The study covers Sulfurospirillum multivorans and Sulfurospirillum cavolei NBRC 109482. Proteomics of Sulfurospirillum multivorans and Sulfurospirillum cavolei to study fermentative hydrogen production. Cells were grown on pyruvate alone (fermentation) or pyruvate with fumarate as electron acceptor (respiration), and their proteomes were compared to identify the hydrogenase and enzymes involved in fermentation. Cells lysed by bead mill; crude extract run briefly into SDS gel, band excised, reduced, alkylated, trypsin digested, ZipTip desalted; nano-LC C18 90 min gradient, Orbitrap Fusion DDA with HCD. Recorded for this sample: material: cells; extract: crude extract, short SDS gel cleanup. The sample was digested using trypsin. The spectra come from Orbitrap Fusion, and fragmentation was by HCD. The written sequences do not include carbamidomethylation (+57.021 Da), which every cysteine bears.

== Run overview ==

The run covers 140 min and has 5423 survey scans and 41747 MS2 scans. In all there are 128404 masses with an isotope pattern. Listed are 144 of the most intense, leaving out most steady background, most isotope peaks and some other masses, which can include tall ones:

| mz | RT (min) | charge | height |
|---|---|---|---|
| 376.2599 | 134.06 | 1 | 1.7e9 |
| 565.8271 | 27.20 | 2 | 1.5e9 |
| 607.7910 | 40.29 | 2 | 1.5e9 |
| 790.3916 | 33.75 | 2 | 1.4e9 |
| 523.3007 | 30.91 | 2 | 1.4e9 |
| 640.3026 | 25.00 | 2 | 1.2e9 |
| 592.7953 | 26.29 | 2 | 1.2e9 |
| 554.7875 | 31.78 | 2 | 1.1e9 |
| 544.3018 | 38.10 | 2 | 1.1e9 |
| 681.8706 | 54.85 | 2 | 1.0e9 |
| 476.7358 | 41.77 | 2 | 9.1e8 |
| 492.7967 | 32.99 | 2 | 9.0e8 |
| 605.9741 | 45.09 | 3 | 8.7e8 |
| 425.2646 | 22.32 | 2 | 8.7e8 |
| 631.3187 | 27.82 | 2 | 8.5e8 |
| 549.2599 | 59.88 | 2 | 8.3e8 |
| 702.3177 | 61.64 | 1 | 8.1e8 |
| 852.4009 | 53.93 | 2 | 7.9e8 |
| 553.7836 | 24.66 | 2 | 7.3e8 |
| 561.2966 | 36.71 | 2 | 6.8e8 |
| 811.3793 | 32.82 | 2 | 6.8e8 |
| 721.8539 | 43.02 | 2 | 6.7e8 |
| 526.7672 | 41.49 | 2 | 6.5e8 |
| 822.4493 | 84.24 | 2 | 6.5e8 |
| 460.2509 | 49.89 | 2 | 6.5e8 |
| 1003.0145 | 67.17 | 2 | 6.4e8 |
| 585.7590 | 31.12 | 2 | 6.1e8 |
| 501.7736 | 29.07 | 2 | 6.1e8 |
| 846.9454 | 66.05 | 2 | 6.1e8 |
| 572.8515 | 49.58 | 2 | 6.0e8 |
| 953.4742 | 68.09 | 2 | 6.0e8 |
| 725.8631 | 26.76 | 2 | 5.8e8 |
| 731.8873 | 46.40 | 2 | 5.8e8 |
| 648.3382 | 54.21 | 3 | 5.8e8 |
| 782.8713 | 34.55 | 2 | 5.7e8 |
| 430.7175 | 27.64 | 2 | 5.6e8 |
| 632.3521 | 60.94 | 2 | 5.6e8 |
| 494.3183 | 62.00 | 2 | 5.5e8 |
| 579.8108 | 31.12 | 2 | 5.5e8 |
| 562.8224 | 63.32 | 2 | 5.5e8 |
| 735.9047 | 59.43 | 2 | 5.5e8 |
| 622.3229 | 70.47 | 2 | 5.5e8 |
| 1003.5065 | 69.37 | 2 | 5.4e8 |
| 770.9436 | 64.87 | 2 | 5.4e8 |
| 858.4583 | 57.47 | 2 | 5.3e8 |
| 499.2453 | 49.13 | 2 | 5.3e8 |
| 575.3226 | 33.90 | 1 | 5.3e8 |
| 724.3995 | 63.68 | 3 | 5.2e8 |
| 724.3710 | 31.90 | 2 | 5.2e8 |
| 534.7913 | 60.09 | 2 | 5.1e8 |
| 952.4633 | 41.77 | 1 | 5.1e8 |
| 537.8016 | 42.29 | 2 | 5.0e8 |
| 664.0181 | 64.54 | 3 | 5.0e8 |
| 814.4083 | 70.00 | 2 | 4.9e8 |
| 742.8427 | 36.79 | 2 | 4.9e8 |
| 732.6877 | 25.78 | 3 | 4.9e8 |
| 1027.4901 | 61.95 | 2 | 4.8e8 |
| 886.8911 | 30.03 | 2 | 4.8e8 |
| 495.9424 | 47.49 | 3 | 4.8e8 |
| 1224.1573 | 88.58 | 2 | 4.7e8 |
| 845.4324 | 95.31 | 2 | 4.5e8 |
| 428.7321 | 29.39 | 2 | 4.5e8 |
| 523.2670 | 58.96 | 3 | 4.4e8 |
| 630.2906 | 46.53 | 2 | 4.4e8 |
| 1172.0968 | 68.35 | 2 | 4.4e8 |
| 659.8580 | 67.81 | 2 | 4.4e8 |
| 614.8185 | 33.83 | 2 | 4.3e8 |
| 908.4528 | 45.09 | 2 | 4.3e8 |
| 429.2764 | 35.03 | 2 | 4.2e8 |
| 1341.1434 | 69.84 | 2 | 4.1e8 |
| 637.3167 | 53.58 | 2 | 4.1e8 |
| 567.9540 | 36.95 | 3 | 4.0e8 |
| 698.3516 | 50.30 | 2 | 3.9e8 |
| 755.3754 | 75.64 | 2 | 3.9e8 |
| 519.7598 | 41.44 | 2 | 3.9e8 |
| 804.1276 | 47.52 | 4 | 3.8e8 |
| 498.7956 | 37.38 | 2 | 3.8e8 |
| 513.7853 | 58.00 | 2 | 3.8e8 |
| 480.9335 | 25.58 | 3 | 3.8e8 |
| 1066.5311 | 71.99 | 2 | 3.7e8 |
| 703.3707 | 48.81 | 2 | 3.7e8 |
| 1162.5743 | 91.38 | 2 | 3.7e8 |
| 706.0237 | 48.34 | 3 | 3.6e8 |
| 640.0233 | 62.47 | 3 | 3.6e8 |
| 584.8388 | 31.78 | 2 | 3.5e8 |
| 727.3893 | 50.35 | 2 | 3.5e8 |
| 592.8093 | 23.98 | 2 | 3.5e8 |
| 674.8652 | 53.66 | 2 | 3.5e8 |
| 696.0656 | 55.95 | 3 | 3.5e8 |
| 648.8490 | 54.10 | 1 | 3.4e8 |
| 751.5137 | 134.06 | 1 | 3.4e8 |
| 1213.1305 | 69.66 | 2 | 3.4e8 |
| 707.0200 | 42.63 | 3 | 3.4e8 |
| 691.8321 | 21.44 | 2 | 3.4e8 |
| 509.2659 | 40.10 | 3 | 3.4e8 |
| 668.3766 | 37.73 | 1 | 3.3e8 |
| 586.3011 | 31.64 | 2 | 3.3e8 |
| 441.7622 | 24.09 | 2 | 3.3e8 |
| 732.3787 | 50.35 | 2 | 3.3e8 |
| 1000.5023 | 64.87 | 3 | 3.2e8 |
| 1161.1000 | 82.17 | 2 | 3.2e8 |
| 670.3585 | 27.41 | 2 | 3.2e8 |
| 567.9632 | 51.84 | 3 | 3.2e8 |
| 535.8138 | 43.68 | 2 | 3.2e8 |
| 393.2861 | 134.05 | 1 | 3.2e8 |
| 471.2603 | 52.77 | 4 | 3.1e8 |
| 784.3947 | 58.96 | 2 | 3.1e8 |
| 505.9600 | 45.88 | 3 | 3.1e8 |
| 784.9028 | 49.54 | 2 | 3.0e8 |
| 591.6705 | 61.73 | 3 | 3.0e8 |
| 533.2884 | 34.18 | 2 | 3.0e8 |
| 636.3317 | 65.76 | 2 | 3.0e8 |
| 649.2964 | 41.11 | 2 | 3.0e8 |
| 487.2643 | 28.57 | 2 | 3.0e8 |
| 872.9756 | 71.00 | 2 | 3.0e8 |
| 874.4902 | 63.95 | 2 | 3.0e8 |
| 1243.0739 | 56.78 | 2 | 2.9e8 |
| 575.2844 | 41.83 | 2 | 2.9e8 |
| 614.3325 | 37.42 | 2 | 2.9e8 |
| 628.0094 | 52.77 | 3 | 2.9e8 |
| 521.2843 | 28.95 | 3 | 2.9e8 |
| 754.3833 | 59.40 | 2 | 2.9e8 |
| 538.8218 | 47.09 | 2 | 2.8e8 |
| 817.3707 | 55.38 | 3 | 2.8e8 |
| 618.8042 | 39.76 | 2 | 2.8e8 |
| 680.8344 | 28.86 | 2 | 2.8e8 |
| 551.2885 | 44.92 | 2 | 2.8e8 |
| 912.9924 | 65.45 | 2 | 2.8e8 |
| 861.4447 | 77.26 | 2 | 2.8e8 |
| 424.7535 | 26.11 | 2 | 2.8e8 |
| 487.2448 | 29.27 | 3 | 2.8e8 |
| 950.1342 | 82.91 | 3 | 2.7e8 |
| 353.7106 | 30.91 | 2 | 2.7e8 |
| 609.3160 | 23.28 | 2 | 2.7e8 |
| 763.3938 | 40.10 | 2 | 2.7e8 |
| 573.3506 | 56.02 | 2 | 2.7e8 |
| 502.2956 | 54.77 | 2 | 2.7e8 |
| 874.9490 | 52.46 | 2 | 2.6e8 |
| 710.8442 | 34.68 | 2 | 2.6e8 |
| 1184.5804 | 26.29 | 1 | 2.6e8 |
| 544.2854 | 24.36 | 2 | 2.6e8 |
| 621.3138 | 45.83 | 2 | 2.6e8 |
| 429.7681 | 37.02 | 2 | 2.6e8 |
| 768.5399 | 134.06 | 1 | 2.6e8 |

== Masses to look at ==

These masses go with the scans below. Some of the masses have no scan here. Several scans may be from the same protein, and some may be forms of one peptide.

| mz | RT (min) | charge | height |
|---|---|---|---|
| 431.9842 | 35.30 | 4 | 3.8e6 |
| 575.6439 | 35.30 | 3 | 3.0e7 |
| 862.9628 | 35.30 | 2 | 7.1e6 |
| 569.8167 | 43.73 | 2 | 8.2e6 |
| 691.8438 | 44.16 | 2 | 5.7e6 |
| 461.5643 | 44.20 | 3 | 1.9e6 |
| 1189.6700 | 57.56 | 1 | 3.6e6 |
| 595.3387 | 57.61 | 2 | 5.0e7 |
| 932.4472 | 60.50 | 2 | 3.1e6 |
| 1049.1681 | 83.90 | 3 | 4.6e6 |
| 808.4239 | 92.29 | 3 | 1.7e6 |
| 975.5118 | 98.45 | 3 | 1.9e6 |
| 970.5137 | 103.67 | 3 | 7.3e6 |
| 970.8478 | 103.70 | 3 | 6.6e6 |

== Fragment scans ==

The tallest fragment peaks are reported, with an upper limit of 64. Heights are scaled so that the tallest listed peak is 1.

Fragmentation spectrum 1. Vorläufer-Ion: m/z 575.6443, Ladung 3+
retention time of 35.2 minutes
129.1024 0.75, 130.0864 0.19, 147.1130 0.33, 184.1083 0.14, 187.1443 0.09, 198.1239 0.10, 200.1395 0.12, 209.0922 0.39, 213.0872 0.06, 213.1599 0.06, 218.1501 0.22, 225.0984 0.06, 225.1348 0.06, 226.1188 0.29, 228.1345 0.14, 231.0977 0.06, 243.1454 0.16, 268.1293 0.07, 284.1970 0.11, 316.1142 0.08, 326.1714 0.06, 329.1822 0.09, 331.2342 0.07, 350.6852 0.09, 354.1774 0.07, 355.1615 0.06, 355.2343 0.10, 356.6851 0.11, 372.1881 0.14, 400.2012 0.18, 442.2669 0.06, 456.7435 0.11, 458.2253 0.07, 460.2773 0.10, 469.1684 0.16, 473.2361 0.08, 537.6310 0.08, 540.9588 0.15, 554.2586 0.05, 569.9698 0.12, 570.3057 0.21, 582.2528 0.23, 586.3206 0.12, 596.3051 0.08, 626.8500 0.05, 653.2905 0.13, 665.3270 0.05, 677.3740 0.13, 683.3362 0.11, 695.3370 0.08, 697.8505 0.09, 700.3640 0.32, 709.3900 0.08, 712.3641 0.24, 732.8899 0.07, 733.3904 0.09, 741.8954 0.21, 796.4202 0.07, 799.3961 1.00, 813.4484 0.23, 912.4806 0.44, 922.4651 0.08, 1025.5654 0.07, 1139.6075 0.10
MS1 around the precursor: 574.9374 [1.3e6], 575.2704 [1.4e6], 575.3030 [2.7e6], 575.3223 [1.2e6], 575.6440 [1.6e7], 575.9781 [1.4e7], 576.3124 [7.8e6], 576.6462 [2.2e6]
Best candidate: NKETINIISHDEIAK (prob. 99%)
Fragment matches: 799.3961 (y7); 129.1024 (y1-H2O); 912.4806 (y8); 147.1130 (y1); 700.3640 (b6); 226.1188 (b2-NH3); 712.3641 (y6); 813.4484 (b7); 218.1501 (y2); 741.8954 (y13++); 570.3057 (y10++); 130.0864 (y1-NH3); 400.2012 (y7++); 243.1454 (b2); 469.1684 (SHDE internal); 228.1345 (IN internal); 372.1881 (b3); 677.3740 (y12++); 586.3206 (b5); 569.9698 (p-NH3+++); 200.1395 (y2-H2O); 683.3362 (b6-NH3); 456.7435 (y8++); 356.6851 (y6++); 460.2773 (y4); 1139.6075 (y10); 329.1822 (TIN internal); 697.8505 (b12++); 733.3904 (y13-H2O++ iso1); 350.6852 (b6++); 695.3370 (y6-NH3); 473.2361 (b4); 537.6310 (y14+++); 1025.5654 (y9); 732.8899 (y13-H2O++); 796.4202 (b7-NH3); 354.1774 (b3-H2O); 331.2342 (y3); 458.2253 (ETIN internal); 355.1615 (b3-NH3); 213.0872 (ET-H2O internal); 442.2669 (y4-H2O); 225.1348 (b2-H2O); 231.0977 (ET internal); 225.0984 (SH internal); 626.8500 (y11++)

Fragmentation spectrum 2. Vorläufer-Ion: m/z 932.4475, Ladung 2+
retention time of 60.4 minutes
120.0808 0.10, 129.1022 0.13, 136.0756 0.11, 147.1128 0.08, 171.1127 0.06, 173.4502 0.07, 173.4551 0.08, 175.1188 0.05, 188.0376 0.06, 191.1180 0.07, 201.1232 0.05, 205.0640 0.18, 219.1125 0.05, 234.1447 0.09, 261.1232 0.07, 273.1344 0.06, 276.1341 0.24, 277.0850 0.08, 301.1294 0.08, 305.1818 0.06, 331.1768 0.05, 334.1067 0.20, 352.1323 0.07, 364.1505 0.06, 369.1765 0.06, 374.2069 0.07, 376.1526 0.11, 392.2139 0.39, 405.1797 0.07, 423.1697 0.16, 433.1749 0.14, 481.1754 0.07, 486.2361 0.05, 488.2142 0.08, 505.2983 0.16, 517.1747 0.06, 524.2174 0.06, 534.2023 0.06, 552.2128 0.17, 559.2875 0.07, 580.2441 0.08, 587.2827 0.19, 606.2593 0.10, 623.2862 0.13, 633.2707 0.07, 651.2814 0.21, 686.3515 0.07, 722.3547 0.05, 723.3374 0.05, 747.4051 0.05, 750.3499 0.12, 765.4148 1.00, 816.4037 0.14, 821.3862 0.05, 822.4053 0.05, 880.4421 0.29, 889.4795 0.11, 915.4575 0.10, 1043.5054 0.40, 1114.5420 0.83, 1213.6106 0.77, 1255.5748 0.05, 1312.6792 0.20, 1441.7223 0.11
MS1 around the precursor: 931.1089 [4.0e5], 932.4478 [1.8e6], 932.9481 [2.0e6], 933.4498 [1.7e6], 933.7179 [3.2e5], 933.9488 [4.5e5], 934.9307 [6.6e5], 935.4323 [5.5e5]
Best candidate: AFGM(+15.99)EVVAYDPYISASK (prob. 99%)
Fragment matches: 765.4148 (y7); 1114.5420 (y10); 1213.6106 (y11); 1043.5054 (y9); 392.2139 (y4); 880.4421 (y8); 276.1341 (b3); 651.2814 (b6); 1312.6792 (y12); 334.1067 (GM(+15.99)E internal); 587.2827 (b6-CH4SO); 205.0640 (GM(+15.99) internal); 552.2128 (b5); 505.2983 (y5); 423.1697 (b4); 433.1749 (GM(+15.99)EV internal); 129.1022 (y1-H2O); 623.2862 (a6); 750.3499 (b7); 1441.7223 (y13); 136.0756 (Y immonium); 376.1526 (M(+15.99)EV internal); 120.0808 (F immonium); 234.1447 (y2); 488.2142 (b5-CH4SO); 277.0850 (M(+15.99)E internal); 147.1128 (y1); 481.1754 (FGM(+15.99)E internal); 261.1232 (PY internal); 352.1323 (FGM(+15.99) internal); 191.1180 (a2); 633.2707 (b6-H2O); 686.3515 (b7-CH4SO); 374.2069 (y4-H2O); 171.1127 (VA internal); 524.2174 (a5); 534.2023 (b5-H2O); 305.1818 (y3); 201.1232 (IS internal); 219.1125 (b2); 821.3862 (b8); 722.3547 (a7); 747.4051 (y7-H2O)

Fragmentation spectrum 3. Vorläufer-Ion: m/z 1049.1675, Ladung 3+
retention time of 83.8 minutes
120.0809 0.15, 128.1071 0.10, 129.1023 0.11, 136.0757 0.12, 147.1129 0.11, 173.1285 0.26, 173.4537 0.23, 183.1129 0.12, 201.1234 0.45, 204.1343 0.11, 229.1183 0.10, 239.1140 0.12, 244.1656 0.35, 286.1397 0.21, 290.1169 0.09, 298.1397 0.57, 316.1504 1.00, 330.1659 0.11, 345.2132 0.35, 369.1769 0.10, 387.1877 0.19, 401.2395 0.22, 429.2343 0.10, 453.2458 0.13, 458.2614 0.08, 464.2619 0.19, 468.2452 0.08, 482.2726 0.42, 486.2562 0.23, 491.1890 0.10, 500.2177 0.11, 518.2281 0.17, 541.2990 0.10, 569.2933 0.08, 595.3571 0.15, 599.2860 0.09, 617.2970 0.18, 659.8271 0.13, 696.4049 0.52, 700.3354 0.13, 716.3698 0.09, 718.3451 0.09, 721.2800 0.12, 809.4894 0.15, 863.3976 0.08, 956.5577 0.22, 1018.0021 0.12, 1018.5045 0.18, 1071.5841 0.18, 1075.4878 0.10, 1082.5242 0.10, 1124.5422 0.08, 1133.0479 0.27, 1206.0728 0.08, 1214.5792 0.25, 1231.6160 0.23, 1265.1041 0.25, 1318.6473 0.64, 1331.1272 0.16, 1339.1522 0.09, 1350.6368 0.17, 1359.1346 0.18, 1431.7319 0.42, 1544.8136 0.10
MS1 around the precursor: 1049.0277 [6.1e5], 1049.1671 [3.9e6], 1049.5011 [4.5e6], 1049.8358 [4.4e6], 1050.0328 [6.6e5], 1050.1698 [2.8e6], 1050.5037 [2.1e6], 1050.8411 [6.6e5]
Best candidate: VTDLGMTYTENFNDILSCDFITIHTPK (prob. 99%)
Fragment matches: 316.1504 (b3); 1318.6473 (y11); 298.1397 (b3-H2O); 696.4049 (y6); 201.1234 (b2); 482.2726 (y4); 1431.7319 (y12); 345.2132 (y3); 244.1656 (y2); 1133.0479 (y19++); 173.1285 (a2); 1265.1041 (y21++); 1214.5792 (y20++); 486.2562 (b5); 1231.6160 (y10); 401.2395 (a4); 956.5577 (y8); 286.1397 (DLG internal); 464.2619 (y4-H2O); 387.1877 (TDLG internal); 1359.1346 (y23++); 1071.5841 (y9); 1018.5045 (y17++ iso1); 617.2970 (b6); 120.0809 (F immonium); 809.4894 (y7); 595.3571 (y5); 700.3354 (b7-H2O); 453.2458 (TIHT internal); 659.8271 (y11++); 183.1129 (b2-H2O); 239.1140 (HT internal); 1018.0021 (y17++); 136.0757 (Y immonium); 330.1659 (TDL internal); 129.1023 (y1-H2O); 147.1129 (y1); 429.2343 (b4); 229.1183 (DL internal); 491.1890 (NFND internal); 1544.8136 (y13); 1082.5242 (y18++); 599.2860 (b6-H2O); 290.1169 (GMT internal); 716.3698 (y12++); 718.3451 (b7); 1206.0728 (y20-NH3++); 458.2614 (a5); 468.2452 (b5-H2O); 1124.5422 (y19-NH3++); 863.3976 (b8-H2O)

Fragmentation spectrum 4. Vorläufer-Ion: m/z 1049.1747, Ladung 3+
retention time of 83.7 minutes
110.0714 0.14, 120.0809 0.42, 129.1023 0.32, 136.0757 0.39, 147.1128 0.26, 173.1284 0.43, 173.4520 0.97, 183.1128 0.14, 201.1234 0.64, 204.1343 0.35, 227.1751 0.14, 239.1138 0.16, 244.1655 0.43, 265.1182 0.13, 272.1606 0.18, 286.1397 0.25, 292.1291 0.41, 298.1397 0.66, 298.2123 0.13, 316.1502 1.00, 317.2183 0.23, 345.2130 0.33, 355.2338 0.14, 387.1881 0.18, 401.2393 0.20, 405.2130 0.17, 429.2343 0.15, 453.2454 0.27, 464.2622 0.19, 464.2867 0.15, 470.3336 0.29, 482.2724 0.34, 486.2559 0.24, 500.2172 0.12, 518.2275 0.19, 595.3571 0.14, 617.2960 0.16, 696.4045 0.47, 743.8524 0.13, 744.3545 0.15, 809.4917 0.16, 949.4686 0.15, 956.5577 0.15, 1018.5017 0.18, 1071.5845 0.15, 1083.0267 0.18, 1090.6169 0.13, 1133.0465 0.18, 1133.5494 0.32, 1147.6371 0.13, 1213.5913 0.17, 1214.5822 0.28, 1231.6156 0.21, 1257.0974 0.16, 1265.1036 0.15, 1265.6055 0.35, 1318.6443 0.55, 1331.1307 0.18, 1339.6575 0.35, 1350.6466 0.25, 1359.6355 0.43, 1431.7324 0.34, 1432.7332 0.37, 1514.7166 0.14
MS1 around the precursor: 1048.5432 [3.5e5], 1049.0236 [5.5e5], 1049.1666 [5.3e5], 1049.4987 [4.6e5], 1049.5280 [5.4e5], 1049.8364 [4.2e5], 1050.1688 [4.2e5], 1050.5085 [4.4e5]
Same precursor as scan 3 and at about the same time. Recurring here: that scan's y8, y9, y10, y11, y12, y19++, y20++ and y21++.
Best candidate: VTDLGMTYTENFNDILSCDFITIHTPK (prob. 90%)
Fragment matches: 316.1502 (b3); 298.1397 (b3-H2O); 201.1234 (b2); 1318.6443 (y11); 696.4045 (y6); 173.1284 (a2); 244.1655 (y2); 120.0809 (F immonium); 136.0757 (Y immonium); 1432.7332 (y12 iso1); 1265.6055 (y21++ iso1); 1431.7324 (y12); 482.2724 (y4); 345.2130 (y3); 1133.5494 (y19++ iso1); 129.1023 (y1-H2O); 1214.5822 (y20++); 453.2454 (TIHT internal); 147.1128 (y1); 286.1397 (DLG internal); 486.2559 (b5); 1231.6156 (y10); 401.2393 (a4); 464.2622 (y4-H2O); 1133.0465 (y19++); 387.1881 (TDLG internal); 239.1138 (HT internal); 617.2960 (b6); 809.4917 (y7); 429.2343 (b4); 1071.5845 (y9); 956.5577 (y8); 1265.1036 (y21++); 227.1751 (IL internal); 595.3571 (y5); 1514.7166 (y26-H2O++); 183.1128 (b2-H2O); 110.0714 (H immonium); 265.1182 (TY internal)
Likely interfering peptide: SIAAGALYHSDVWDFFIGK, charge 2, m/z 1049.03; its peaks: 204.1343 (y2); 272.1606 (b3); 317.2183 (y3); 464.2867 (y4); 1213.5913 (y10); 1350.6466 (y11)

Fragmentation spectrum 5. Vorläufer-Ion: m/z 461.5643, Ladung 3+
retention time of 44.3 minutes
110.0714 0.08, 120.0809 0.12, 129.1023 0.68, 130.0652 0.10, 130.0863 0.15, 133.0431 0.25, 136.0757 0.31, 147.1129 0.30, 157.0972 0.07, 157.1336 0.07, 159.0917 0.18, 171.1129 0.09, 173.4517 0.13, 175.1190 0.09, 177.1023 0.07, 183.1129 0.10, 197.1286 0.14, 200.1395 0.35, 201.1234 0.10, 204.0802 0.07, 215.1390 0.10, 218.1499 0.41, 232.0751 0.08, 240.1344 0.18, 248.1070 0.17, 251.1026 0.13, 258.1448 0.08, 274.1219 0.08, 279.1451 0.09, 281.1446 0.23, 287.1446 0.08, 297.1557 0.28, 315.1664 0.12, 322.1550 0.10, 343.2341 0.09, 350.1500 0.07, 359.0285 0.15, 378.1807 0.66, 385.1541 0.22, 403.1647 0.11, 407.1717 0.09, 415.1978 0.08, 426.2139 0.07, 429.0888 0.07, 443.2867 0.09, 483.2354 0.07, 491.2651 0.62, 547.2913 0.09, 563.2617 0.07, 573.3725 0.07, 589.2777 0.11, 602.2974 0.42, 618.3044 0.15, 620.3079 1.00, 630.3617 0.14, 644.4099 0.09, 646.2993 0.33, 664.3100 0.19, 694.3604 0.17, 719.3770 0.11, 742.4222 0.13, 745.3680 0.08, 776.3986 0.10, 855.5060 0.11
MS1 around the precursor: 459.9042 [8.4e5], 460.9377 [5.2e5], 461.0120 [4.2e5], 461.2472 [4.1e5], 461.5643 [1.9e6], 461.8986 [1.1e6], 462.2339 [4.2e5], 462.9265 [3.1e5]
Best candidate: EKWYGVELCAK (prob. 99%)
Fragment matches: 620.3079 (y5); 129.1023 (y1-H2O); 378.1807 (y3); 491.2651 (y4); 602.2974 (y5-H2O); 218.1499 (y2); 200.1395 (y2-H2O); 646.2993 (b5-H2O); 136.0757 (Y immonium); 147.1129 (y1); 133.0431 (C(cam) immonium); 385.1541 (ELC-H2O internal); 664.3100 (b5); 240.1344 (b2-H2O); 159.0917 (W immonium); 130.0863 (y1-NH3); 589.2777 (b4-H2O); 719.3770 (y6); 403.1647 (ELC internal); 322.1550 (WY-CO internal); 201.1234 (y2-NH3); 776.3986 (y7); 407.1717 (WYG internal); 258.1448 (b2); 745.3680 (b6-H2O); 232.0751 (CA internal); 274.1219 (LC internal); 426.2139 (b3-H2O); 157.0972 (GV internal); 204.0802 (CA-CO internal); 350.1500 (WY internal)

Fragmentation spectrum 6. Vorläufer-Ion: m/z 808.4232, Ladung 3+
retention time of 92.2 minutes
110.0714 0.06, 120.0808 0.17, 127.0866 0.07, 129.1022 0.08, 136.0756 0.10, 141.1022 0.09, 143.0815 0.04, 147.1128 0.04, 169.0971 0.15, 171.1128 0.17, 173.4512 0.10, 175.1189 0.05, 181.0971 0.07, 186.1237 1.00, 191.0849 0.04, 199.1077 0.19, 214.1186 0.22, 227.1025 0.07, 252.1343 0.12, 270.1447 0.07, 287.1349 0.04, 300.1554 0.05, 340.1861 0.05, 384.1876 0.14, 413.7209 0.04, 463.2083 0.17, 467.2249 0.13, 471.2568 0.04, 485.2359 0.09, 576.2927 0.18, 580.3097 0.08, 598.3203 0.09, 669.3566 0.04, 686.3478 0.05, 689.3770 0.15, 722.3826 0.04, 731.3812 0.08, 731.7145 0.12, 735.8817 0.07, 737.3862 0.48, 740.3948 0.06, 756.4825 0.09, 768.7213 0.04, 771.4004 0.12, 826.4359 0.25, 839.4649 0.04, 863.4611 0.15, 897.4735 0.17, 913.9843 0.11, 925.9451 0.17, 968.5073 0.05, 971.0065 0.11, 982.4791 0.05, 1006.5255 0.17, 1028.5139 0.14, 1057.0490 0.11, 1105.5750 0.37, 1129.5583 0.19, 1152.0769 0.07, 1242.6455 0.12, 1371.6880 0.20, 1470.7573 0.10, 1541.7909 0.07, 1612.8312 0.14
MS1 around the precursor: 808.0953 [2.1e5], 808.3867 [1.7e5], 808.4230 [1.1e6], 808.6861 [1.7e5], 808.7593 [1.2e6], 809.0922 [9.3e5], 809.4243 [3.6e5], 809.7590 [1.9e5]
Best candidate: NVPTANTIAAVELTMAHLLGCAR (prob. 99%)
Fragment matches: 186.1237 (a2); 737.3862 (y21+++); 1105.5750 (y21++); 826.4359 (y7); 214.1186 (b2); 1371.6880 (y12); 199.1077 (PT internal); 1129.5583 (y10); 576.2927 (y5); 897.4735 (y8); 1006.5255 (y19++); 463.2083 (y4); 171.1128 (AV internal); 689.3770 (y6); 863.4611 (y16++); 1612.8312 (y15); 1028.5139 (y9); 384.1876 (PTAN internal); 252.1343 (PTA-H2O internal); 1242.6455 (y11); 771.4004 (y14++); 1057.0490 (y20++); 913.9843 (y17++); 971.0065 (y18++); 1470.7573 (y13); 485.2359 (PTANT internal); 598.3203 (PTANTI internal); 1541.7909 (y14); 181.0971 (PT-H2O internal); 735.8817 (y13++); 270.1447 (PTA internal); 110.0714 (H immonium); 686.3478 (y12++); 300.1554 (AVE internal); 175.1189 (y1); 287.1349 (TAN internal); 413.7209 (y7++); 143.0815 (AA internal)

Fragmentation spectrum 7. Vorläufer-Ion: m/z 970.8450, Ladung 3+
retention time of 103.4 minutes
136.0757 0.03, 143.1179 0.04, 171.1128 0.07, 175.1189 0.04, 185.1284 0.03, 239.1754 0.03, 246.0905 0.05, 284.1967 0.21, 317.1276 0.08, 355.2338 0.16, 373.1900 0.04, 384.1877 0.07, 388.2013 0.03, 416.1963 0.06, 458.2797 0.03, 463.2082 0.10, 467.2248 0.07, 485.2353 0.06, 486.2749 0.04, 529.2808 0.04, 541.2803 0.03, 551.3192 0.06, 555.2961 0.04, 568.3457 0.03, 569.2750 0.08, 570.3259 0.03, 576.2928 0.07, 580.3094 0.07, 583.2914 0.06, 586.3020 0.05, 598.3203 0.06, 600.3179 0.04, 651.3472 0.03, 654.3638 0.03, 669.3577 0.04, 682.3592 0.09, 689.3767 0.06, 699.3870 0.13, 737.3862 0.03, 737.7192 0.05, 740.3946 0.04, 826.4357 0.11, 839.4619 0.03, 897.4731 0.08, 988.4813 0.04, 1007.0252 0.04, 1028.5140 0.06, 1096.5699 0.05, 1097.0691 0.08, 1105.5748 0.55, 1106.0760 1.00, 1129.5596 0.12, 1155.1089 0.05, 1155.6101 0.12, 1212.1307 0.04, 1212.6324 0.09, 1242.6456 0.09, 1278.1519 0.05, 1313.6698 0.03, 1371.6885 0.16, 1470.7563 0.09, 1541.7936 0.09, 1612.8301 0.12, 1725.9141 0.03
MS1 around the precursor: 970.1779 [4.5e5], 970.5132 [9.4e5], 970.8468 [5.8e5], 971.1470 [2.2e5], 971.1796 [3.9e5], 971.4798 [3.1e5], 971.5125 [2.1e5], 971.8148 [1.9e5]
Best candidate: GIIAMNVPTAN(+0.98)TIAAVELTMAHLLGCAR with an M+1 precursor (prob. 60%); alternatively GIIAMNVPTANTIAAVELTMAHLLGCAR with an M+2 precursor (prob. 25%)
The extra dalton could be deamidation or an isotope peak.
Fragment matches (top candidate): 1106.0760 (y21++); 284.1967 (b3); 355.2338 (b4); 1371.6885 (y12); 699.3870 (b7); 1612.8301 (y15); 1155.6101 (y22++); 1129.5596 (y10); 826.4357 (y7); 463.2082 (y4); 682.3592 (b7-NH3); 1242.6456 (y11); 1541.7936 (y14); 1470.7563 (y13); 1212.6324 (y23++); 1097.0691 (y21-H2O++); 317.1276 (AMN internal); 576.2928 (y5); 171.1128 (b2); 1028.5140 (y9); 583.2914 (b6-NH3); 689.3767 (y6); 416.1963 (AMNV internal); 1278.1519 (y24++); 246.0905 (MN internal); 486.2749 (b5); 600.3179 (b6); 1007.0252 (y19++); 175.1189 (y1); 143.1179 (a2); 1313.6698 (y25++); 458.2797 (a5); 1725.9141 (y16); 185.1284 (IA internal)

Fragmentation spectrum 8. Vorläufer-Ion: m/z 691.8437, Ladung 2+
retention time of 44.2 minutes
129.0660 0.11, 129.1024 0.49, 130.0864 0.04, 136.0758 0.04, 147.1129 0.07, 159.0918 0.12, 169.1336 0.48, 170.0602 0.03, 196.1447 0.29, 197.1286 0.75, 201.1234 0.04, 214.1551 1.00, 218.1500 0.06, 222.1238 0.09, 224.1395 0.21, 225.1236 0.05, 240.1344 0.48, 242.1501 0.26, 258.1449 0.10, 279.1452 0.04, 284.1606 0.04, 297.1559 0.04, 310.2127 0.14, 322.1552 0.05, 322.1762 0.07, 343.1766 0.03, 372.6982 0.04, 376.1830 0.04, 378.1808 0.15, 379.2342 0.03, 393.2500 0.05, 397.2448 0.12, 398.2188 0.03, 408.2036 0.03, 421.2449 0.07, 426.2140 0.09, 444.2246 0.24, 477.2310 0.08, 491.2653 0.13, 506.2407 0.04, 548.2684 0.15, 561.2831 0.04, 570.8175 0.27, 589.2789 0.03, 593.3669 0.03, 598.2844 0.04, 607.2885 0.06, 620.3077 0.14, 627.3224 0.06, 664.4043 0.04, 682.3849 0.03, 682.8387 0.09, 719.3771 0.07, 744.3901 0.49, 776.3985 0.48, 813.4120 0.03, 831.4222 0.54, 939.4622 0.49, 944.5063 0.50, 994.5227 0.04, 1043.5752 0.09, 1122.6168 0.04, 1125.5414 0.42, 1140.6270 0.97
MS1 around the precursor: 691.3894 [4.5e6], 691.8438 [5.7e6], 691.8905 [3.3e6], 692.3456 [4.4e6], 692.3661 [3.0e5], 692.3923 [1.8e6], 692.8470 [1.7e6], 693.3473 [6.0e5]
The same neutral mass as scan 5, in a different charge state and at about the same time. The peaks in common include scan 5's b2, y1, y2, y3, y4, y5, y6 and y7.
Best candidate: EKWYGVELCAK (prob. 99%)
Fragment matches: 939.4622 (y8); 129.1024 (y1-H2O); 240.1344 (b2-H2O); 776.3985 (y7); 1125.5414 (y9); 444.2246 (b3); 378.1808 (y3); 620.3077 (y5); 491.2653 (y4); 159.0918 (W immonium); 258.1449 (b2); 682.8387 (p-H2O++); 426.2140 (b3-H2O); 147.1129 (y1); 719.3771 (y6); 607.2885 (b4); 218.1500 (y2); 627.3224 (y10++); 506.2407 (WYGV internal); 201.1234 (y2-NH3); 136.0758 (Y immonium); 130.0864 (y1-NH3); 589.2789 (b4-H2O)
Likely interfering peptide: QIPVISPVATNDK, charge 2, m/z 691.39; its peaks: 242.1501 (b2); 376.1830 (y3); 477.2310 (y4); 548.2684 (y5); 744.3901 (y7); 831.4222 (y8); 944.5063 (y9); 1043.5752 (y10); 1140.6270 (y11)

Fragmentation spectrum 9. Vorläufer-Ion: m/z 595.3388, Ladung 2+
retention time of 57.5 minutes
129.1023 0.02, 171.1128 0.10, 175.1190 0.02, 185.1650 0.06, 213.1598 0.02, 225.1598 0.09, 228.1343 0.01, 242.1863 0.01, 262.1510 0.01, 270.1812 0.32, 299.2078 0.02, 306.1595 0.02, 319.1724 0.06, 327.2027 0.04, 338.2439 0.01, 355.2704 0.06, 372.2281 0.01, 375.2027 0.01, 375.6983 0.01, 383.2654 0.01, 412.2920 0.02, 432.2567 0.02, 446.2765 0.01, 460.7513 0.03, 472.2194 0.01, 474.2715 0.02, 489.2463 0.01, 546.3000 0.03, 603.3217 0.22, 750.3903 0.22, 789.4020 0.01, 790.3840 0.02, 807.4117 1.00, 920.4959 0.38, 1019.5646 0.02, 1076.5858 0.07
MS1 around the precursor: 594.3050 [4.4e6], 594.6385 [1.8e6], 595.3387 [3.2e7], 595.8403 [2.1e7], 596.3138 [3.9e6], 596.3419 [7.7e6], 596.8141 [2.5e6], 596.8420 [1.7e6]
Best candidate: LGVIGFGNIGSR (prob. 99%)
Fragment matches: 807.4117 (y8); 920.4959 (y9); 270.1812 (b3); 750.3903 (y7); 603.3217 (y6); 171.1128 (b2); 1076.5858 (y11); 185.1650 (VI-CO internal); 355.2704 (a4); 319.1724 (y3); 327.2027 (GVIG internal); 460.7513 (y9++); 546.3000 (y5); 432.2567 (y4); 175.1190 (y1); 1019.5646 (y10); 790.3840 (y8-NH3); 213.1598 (VI internal); 383.2654 (b4); 375.6983 (y7++); 375.2027 (IGFG internal); 228.1343 (NI internal); 789.4020 (y8-H2O); 262.1510 (y2); 242.1863 (a3)

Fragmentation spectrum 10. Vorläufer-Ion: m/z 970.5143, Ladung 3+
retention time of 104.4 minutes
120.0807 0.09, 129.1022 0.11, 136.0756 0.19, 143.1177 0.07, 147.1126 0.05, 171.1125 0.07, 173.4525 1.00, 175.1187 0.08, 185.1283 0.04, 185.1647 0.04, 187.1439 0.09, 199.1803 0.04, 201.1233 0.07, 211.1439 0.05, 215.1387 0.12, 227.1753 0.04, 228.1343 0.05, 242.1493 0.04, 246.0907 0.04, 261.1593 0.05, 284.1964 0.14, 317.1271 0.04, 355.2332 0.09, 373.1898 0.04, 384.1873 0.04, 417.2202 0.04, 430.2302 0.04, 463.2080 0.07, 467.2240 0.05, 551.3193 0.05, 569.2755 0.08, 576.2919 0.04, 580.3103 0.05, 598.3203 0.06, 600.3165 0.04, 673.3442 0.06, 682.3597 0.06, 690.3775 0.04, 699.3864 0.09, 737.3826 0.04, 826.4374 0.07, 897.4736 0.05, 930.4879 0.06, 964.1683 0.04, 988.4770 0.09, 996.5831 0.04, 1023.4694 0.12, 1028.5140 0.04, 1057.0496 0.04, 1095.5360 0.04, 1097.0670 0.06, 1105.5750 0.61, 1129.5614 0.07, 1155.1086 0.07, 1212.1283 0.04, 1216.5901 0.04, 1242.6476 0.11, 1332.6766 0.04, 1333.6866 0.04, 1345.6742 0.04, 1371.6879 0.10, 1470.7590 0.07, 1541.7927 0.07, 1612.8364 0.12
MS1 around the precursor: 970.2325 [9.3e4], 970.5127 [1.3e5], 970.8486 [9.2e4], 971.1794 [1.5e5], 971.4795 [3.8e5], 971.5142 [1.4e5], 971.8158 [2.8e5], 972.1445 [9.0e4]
Best candidate: GIIAMNVPTANTIAAVELTMAHLLGCAR with an M+1 precursor (prob. 99%)
Fragment matches: 1105.5750 (y21++); 284.1964 (b3); 1612.8364 (y15); 215.1387 (TI internal); 1242.6476 (y11); 1371.6879 (y12); 355.2332 (b4); 187.1439 (TI-CO internal); 699.3864 (b7); 175.1187 (y1); 826.4374 (y7); 1541.7927 (y14); 171.1125 (b2); 1129.5614 (y10); 1155.1086 (y22++); 463.2080 (y4); 143.1177 (a2); 1470.7590 (y13); 1097.0670 (y21-NH3++); 598.3203 (PTANTI internal); 682.3597 (b7-NH3); 576.2919 (y5); 1028.5140 (y9); 242.1493 (AAV internal); 246.0907 (MN internal); 964.1683 (p-H2O+++); 384.1873 (PTAN internal); 1212.1283 (y23++); 185.1283 (IA internal); 1057.0496 (y20++); 199.1803 (II-CO internal); 227.1753 (II internal); 317.1271 (AMN internal); 600.3165 (b6)

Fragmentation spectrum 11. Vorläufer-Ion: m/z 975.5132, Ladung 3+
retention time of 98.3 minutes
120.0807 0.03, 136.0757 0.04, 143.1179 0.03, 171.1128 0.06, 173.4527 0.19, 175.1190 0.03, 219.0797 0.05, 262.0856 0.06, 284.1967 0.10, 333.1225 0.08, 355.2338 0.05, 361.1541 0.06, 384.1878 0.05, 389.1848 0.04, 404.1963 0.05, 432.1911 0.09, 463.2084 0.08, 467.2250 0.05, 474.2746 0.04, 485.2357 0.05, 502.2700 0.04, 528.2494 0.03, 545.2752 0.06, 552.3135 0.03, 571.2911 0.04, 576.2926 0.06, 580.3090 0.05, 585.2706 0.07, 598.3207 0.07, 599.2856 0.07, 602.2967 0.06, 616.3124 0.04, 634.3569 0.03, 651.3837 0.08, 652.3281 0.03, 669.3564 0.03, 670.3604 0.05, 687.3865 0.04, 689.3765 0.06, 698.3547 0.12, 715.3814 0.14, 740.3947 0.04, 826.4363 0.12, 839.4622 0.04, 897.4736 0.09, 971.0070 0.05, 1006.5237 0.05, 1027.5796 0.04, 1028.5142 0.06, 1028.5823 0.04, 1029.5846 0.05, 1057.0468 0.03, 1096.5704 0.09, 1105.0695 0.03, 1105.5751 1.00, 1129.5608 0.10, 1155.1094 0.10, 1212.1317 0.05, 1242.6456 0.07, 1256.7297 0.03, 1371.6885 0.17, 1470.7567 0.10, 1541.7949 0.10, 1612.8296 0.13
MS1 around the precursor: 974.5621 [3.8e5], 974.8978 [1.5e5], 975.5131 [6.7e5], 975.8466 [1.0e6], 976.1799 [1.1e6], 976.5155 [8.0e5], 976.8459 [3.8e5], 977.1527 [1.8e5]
Against scan 6, the neutral mass is about 501.27 Da heavier. The peaks in common include scan 6's y12, y13, y14, y15, y18++, y19++, y20++ and y21++. Moved by the same mass: scan 6's b2 to 715.3814 (b7 here).
Best candidate: GIIAM(+15.99)NVPTANTIAAVELTMAHLLGCAR (prob. 99%)
Fragment matches: 1105.5751 (y21++); 1371.6885 (y12); 715.3814 (b7); 1612.8296 (y15); 698.3547 (b7-NH3); 826.4363 (y7); 1155.1094 (y22++); 1470.7567 (y13); 1541.7949 (y14); 284.1967 (b3); 1129.5608 (y10); 897.4736 (y8); 1096.5704 (y21-H2O++); 432.1911 (AM(+15.99)NV internal); 333.1225 (AM(+15.99)N internal); 463.2084 (y4); 651.3837 (b7-CH4SO); 1242.6456 (y11); 599.2856 (b6-NH3); 598.3207 (PTANTI internal); 1028.5142 (y9); 576.2926 (y5); 689.3765 (y6); 171.1128 (b2); 262.0856 (M(+15.99)N internal); 361.1541 (M(+15.99)NV internal); 1212.1317 (y23++); 1006.5237 (y19++); 219.0797 (AM(+15.99) internal); 355.2338 (b4); 485.2357 (PTANT internal); 384.1878 (PTAN internal); 971.0070 (y18++); 502.2700 (b5); 687.3865 (a7); 616.3124 (b6); 474.2746 (a5); 552.3135 (b6-CH4SO); 143.1179 (a2); 1057.0468 (y20++); 175.1190 (y1)

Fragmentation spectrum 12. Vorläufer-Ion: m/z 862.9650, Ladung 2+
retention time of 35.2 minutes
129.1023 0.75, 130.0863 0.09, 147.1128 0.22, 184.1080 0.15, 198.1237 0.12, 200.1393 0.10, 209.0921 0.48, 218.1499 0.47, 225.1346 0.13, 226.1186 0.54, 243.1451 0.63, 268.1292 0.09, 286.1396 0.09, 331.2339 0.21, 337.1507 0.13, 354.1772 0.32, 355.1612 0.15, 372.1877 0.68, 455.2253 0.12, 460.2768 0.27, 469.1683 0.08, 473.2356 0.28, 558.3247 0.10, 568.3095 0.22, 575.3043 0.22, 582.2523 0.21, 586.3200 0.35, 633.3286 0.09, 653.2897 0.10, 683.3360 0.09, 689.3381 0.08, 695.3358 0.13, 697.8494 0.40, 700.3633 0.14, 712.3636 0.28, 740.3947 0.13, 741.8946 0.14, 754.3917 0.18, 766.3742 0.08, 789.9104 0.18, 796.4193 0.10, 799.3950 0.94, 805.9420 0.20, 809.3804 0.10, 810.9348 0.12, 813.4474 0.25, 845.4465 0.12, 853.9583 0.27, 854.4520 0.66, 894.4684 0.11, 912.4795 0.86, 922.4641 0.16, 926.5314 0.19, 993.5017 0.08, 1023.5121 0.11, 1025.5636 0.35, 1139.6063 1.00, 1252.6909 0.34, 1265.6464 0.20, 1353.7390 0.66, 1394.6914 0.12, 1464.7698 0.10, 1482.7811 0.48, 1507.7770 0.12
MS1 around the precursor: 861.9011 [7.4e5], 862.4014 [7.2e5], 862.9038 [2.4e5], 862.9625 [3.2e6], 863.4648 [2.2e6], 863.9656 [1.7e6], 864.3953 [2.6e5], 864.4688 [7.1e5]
The same neutral mass as scan 1, in a different charge state and at about the same time. Shared peaks include scan 1's y3, y4, y6, y7, y8, y9, y10 and y13++.
Best candidate: NKETINIISHDEIAK (prob. 99%)
Fragment matches: 1139.6063 (y10); 799.3950 (y7); 912.4795 (y8); 129.1023 (y1-H2O); 372.1877 (b3); 1353.7390 (y12); 854.4520 (p-NH3++); 243.1451 (b2); 226.1186 (b2-NH3); 1482.7811 (y13); 218.1499 (y2); 697.8494 (b12++); 586.3200 (b5); 1025.5636 (y9); 1252.6909 (y11); 354.1772 (b3-H2O); 473.2356 (b4); 712.3636 (y6); 460.2768 (y4); 853.9583 (p-H2O++); 813.4474 (b7); 147.1128 (y1); 568.3095 (b5-H2O); 575.3043 (y5); 331.2339 (y3); 805.9420 (y14++); 1265.6464 (b11); 926.5314 (b8); 754.3917 (b13++); 789.9104 (b14++); 355.1612 (b3-NH3); 741.8946 (y13++); 700.3633 (b6); 225.1346 (b2-H2O); 695.3358 (y6-NH3); 455.2253 (b4-H2O); 1507.7770 (b13); 1394.6914 (b12); 894.4684 (y8-H2O); 558.3247 (a5); 1464.7698 (y13-H2O); 796.4193 (b7-NH3); 200.1393 (y2-H2O); 683.3360 (b6-NH3); 130.0863 (y1-NH3); 633.3286 (b11++); 469.1683 (SHDE internal); 689.3381 (b12-NH3++)

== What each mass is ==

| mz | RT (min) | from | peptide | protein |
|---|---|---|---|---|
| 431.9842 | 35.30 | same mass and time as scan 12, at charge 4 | NKETINIISHDEIAK | serA |
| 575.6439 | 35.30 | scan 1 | NKETINIISHDEIAK | serA |
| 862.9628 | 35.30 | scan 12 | NKETINIISHDEIAK | serA |
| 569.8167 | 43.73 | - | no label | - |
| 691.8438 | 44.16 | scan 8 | EKWYGVELCAK | serA |
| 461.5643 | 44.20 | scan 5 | EKWYGVELCAK | serA |
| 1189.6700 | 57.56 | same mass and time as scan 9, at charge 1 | LGVIGFGNIGSR | serA |
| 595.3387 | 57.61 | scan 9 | LGVIGFGNIGSR | serA |
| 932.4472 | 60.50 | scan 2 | AFGM(+15.99)EVVAYDPYISASK | serA |
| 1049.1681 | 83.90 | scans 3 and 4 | VTDLGMTYTENFNDILSCDFITIHTPK | serA |
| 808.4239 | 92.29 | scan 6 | NVPTANTIAAVELTMAHLLGCAR | serA |
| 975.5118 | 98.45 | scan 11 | GIIAM(+15.99)NVPTANTIAAVELTMAHLLGCAR | serA |
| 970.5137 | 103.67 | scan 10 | GIIAMNVPTANTIAAVELTMAHLLGCAR with an M+1 precursor | serA |
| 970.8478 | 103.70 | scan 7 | GIIAMNVPTAN(+0.98)TIAAVELTMAHLLGCAR with an M+1 precursor (uncertain) | serA |

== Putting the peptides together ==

- Scans 1, 2, 3, 4, 5, 6, 7, 8, 9, 10, 11 and 12: 7 peptides of D-3-phosphoglycerate dehydrogenase (serA, A0AA86DXH8). These scans cover residues 90-117, 135-145, 147-158 and 165-223 of its 528 residues.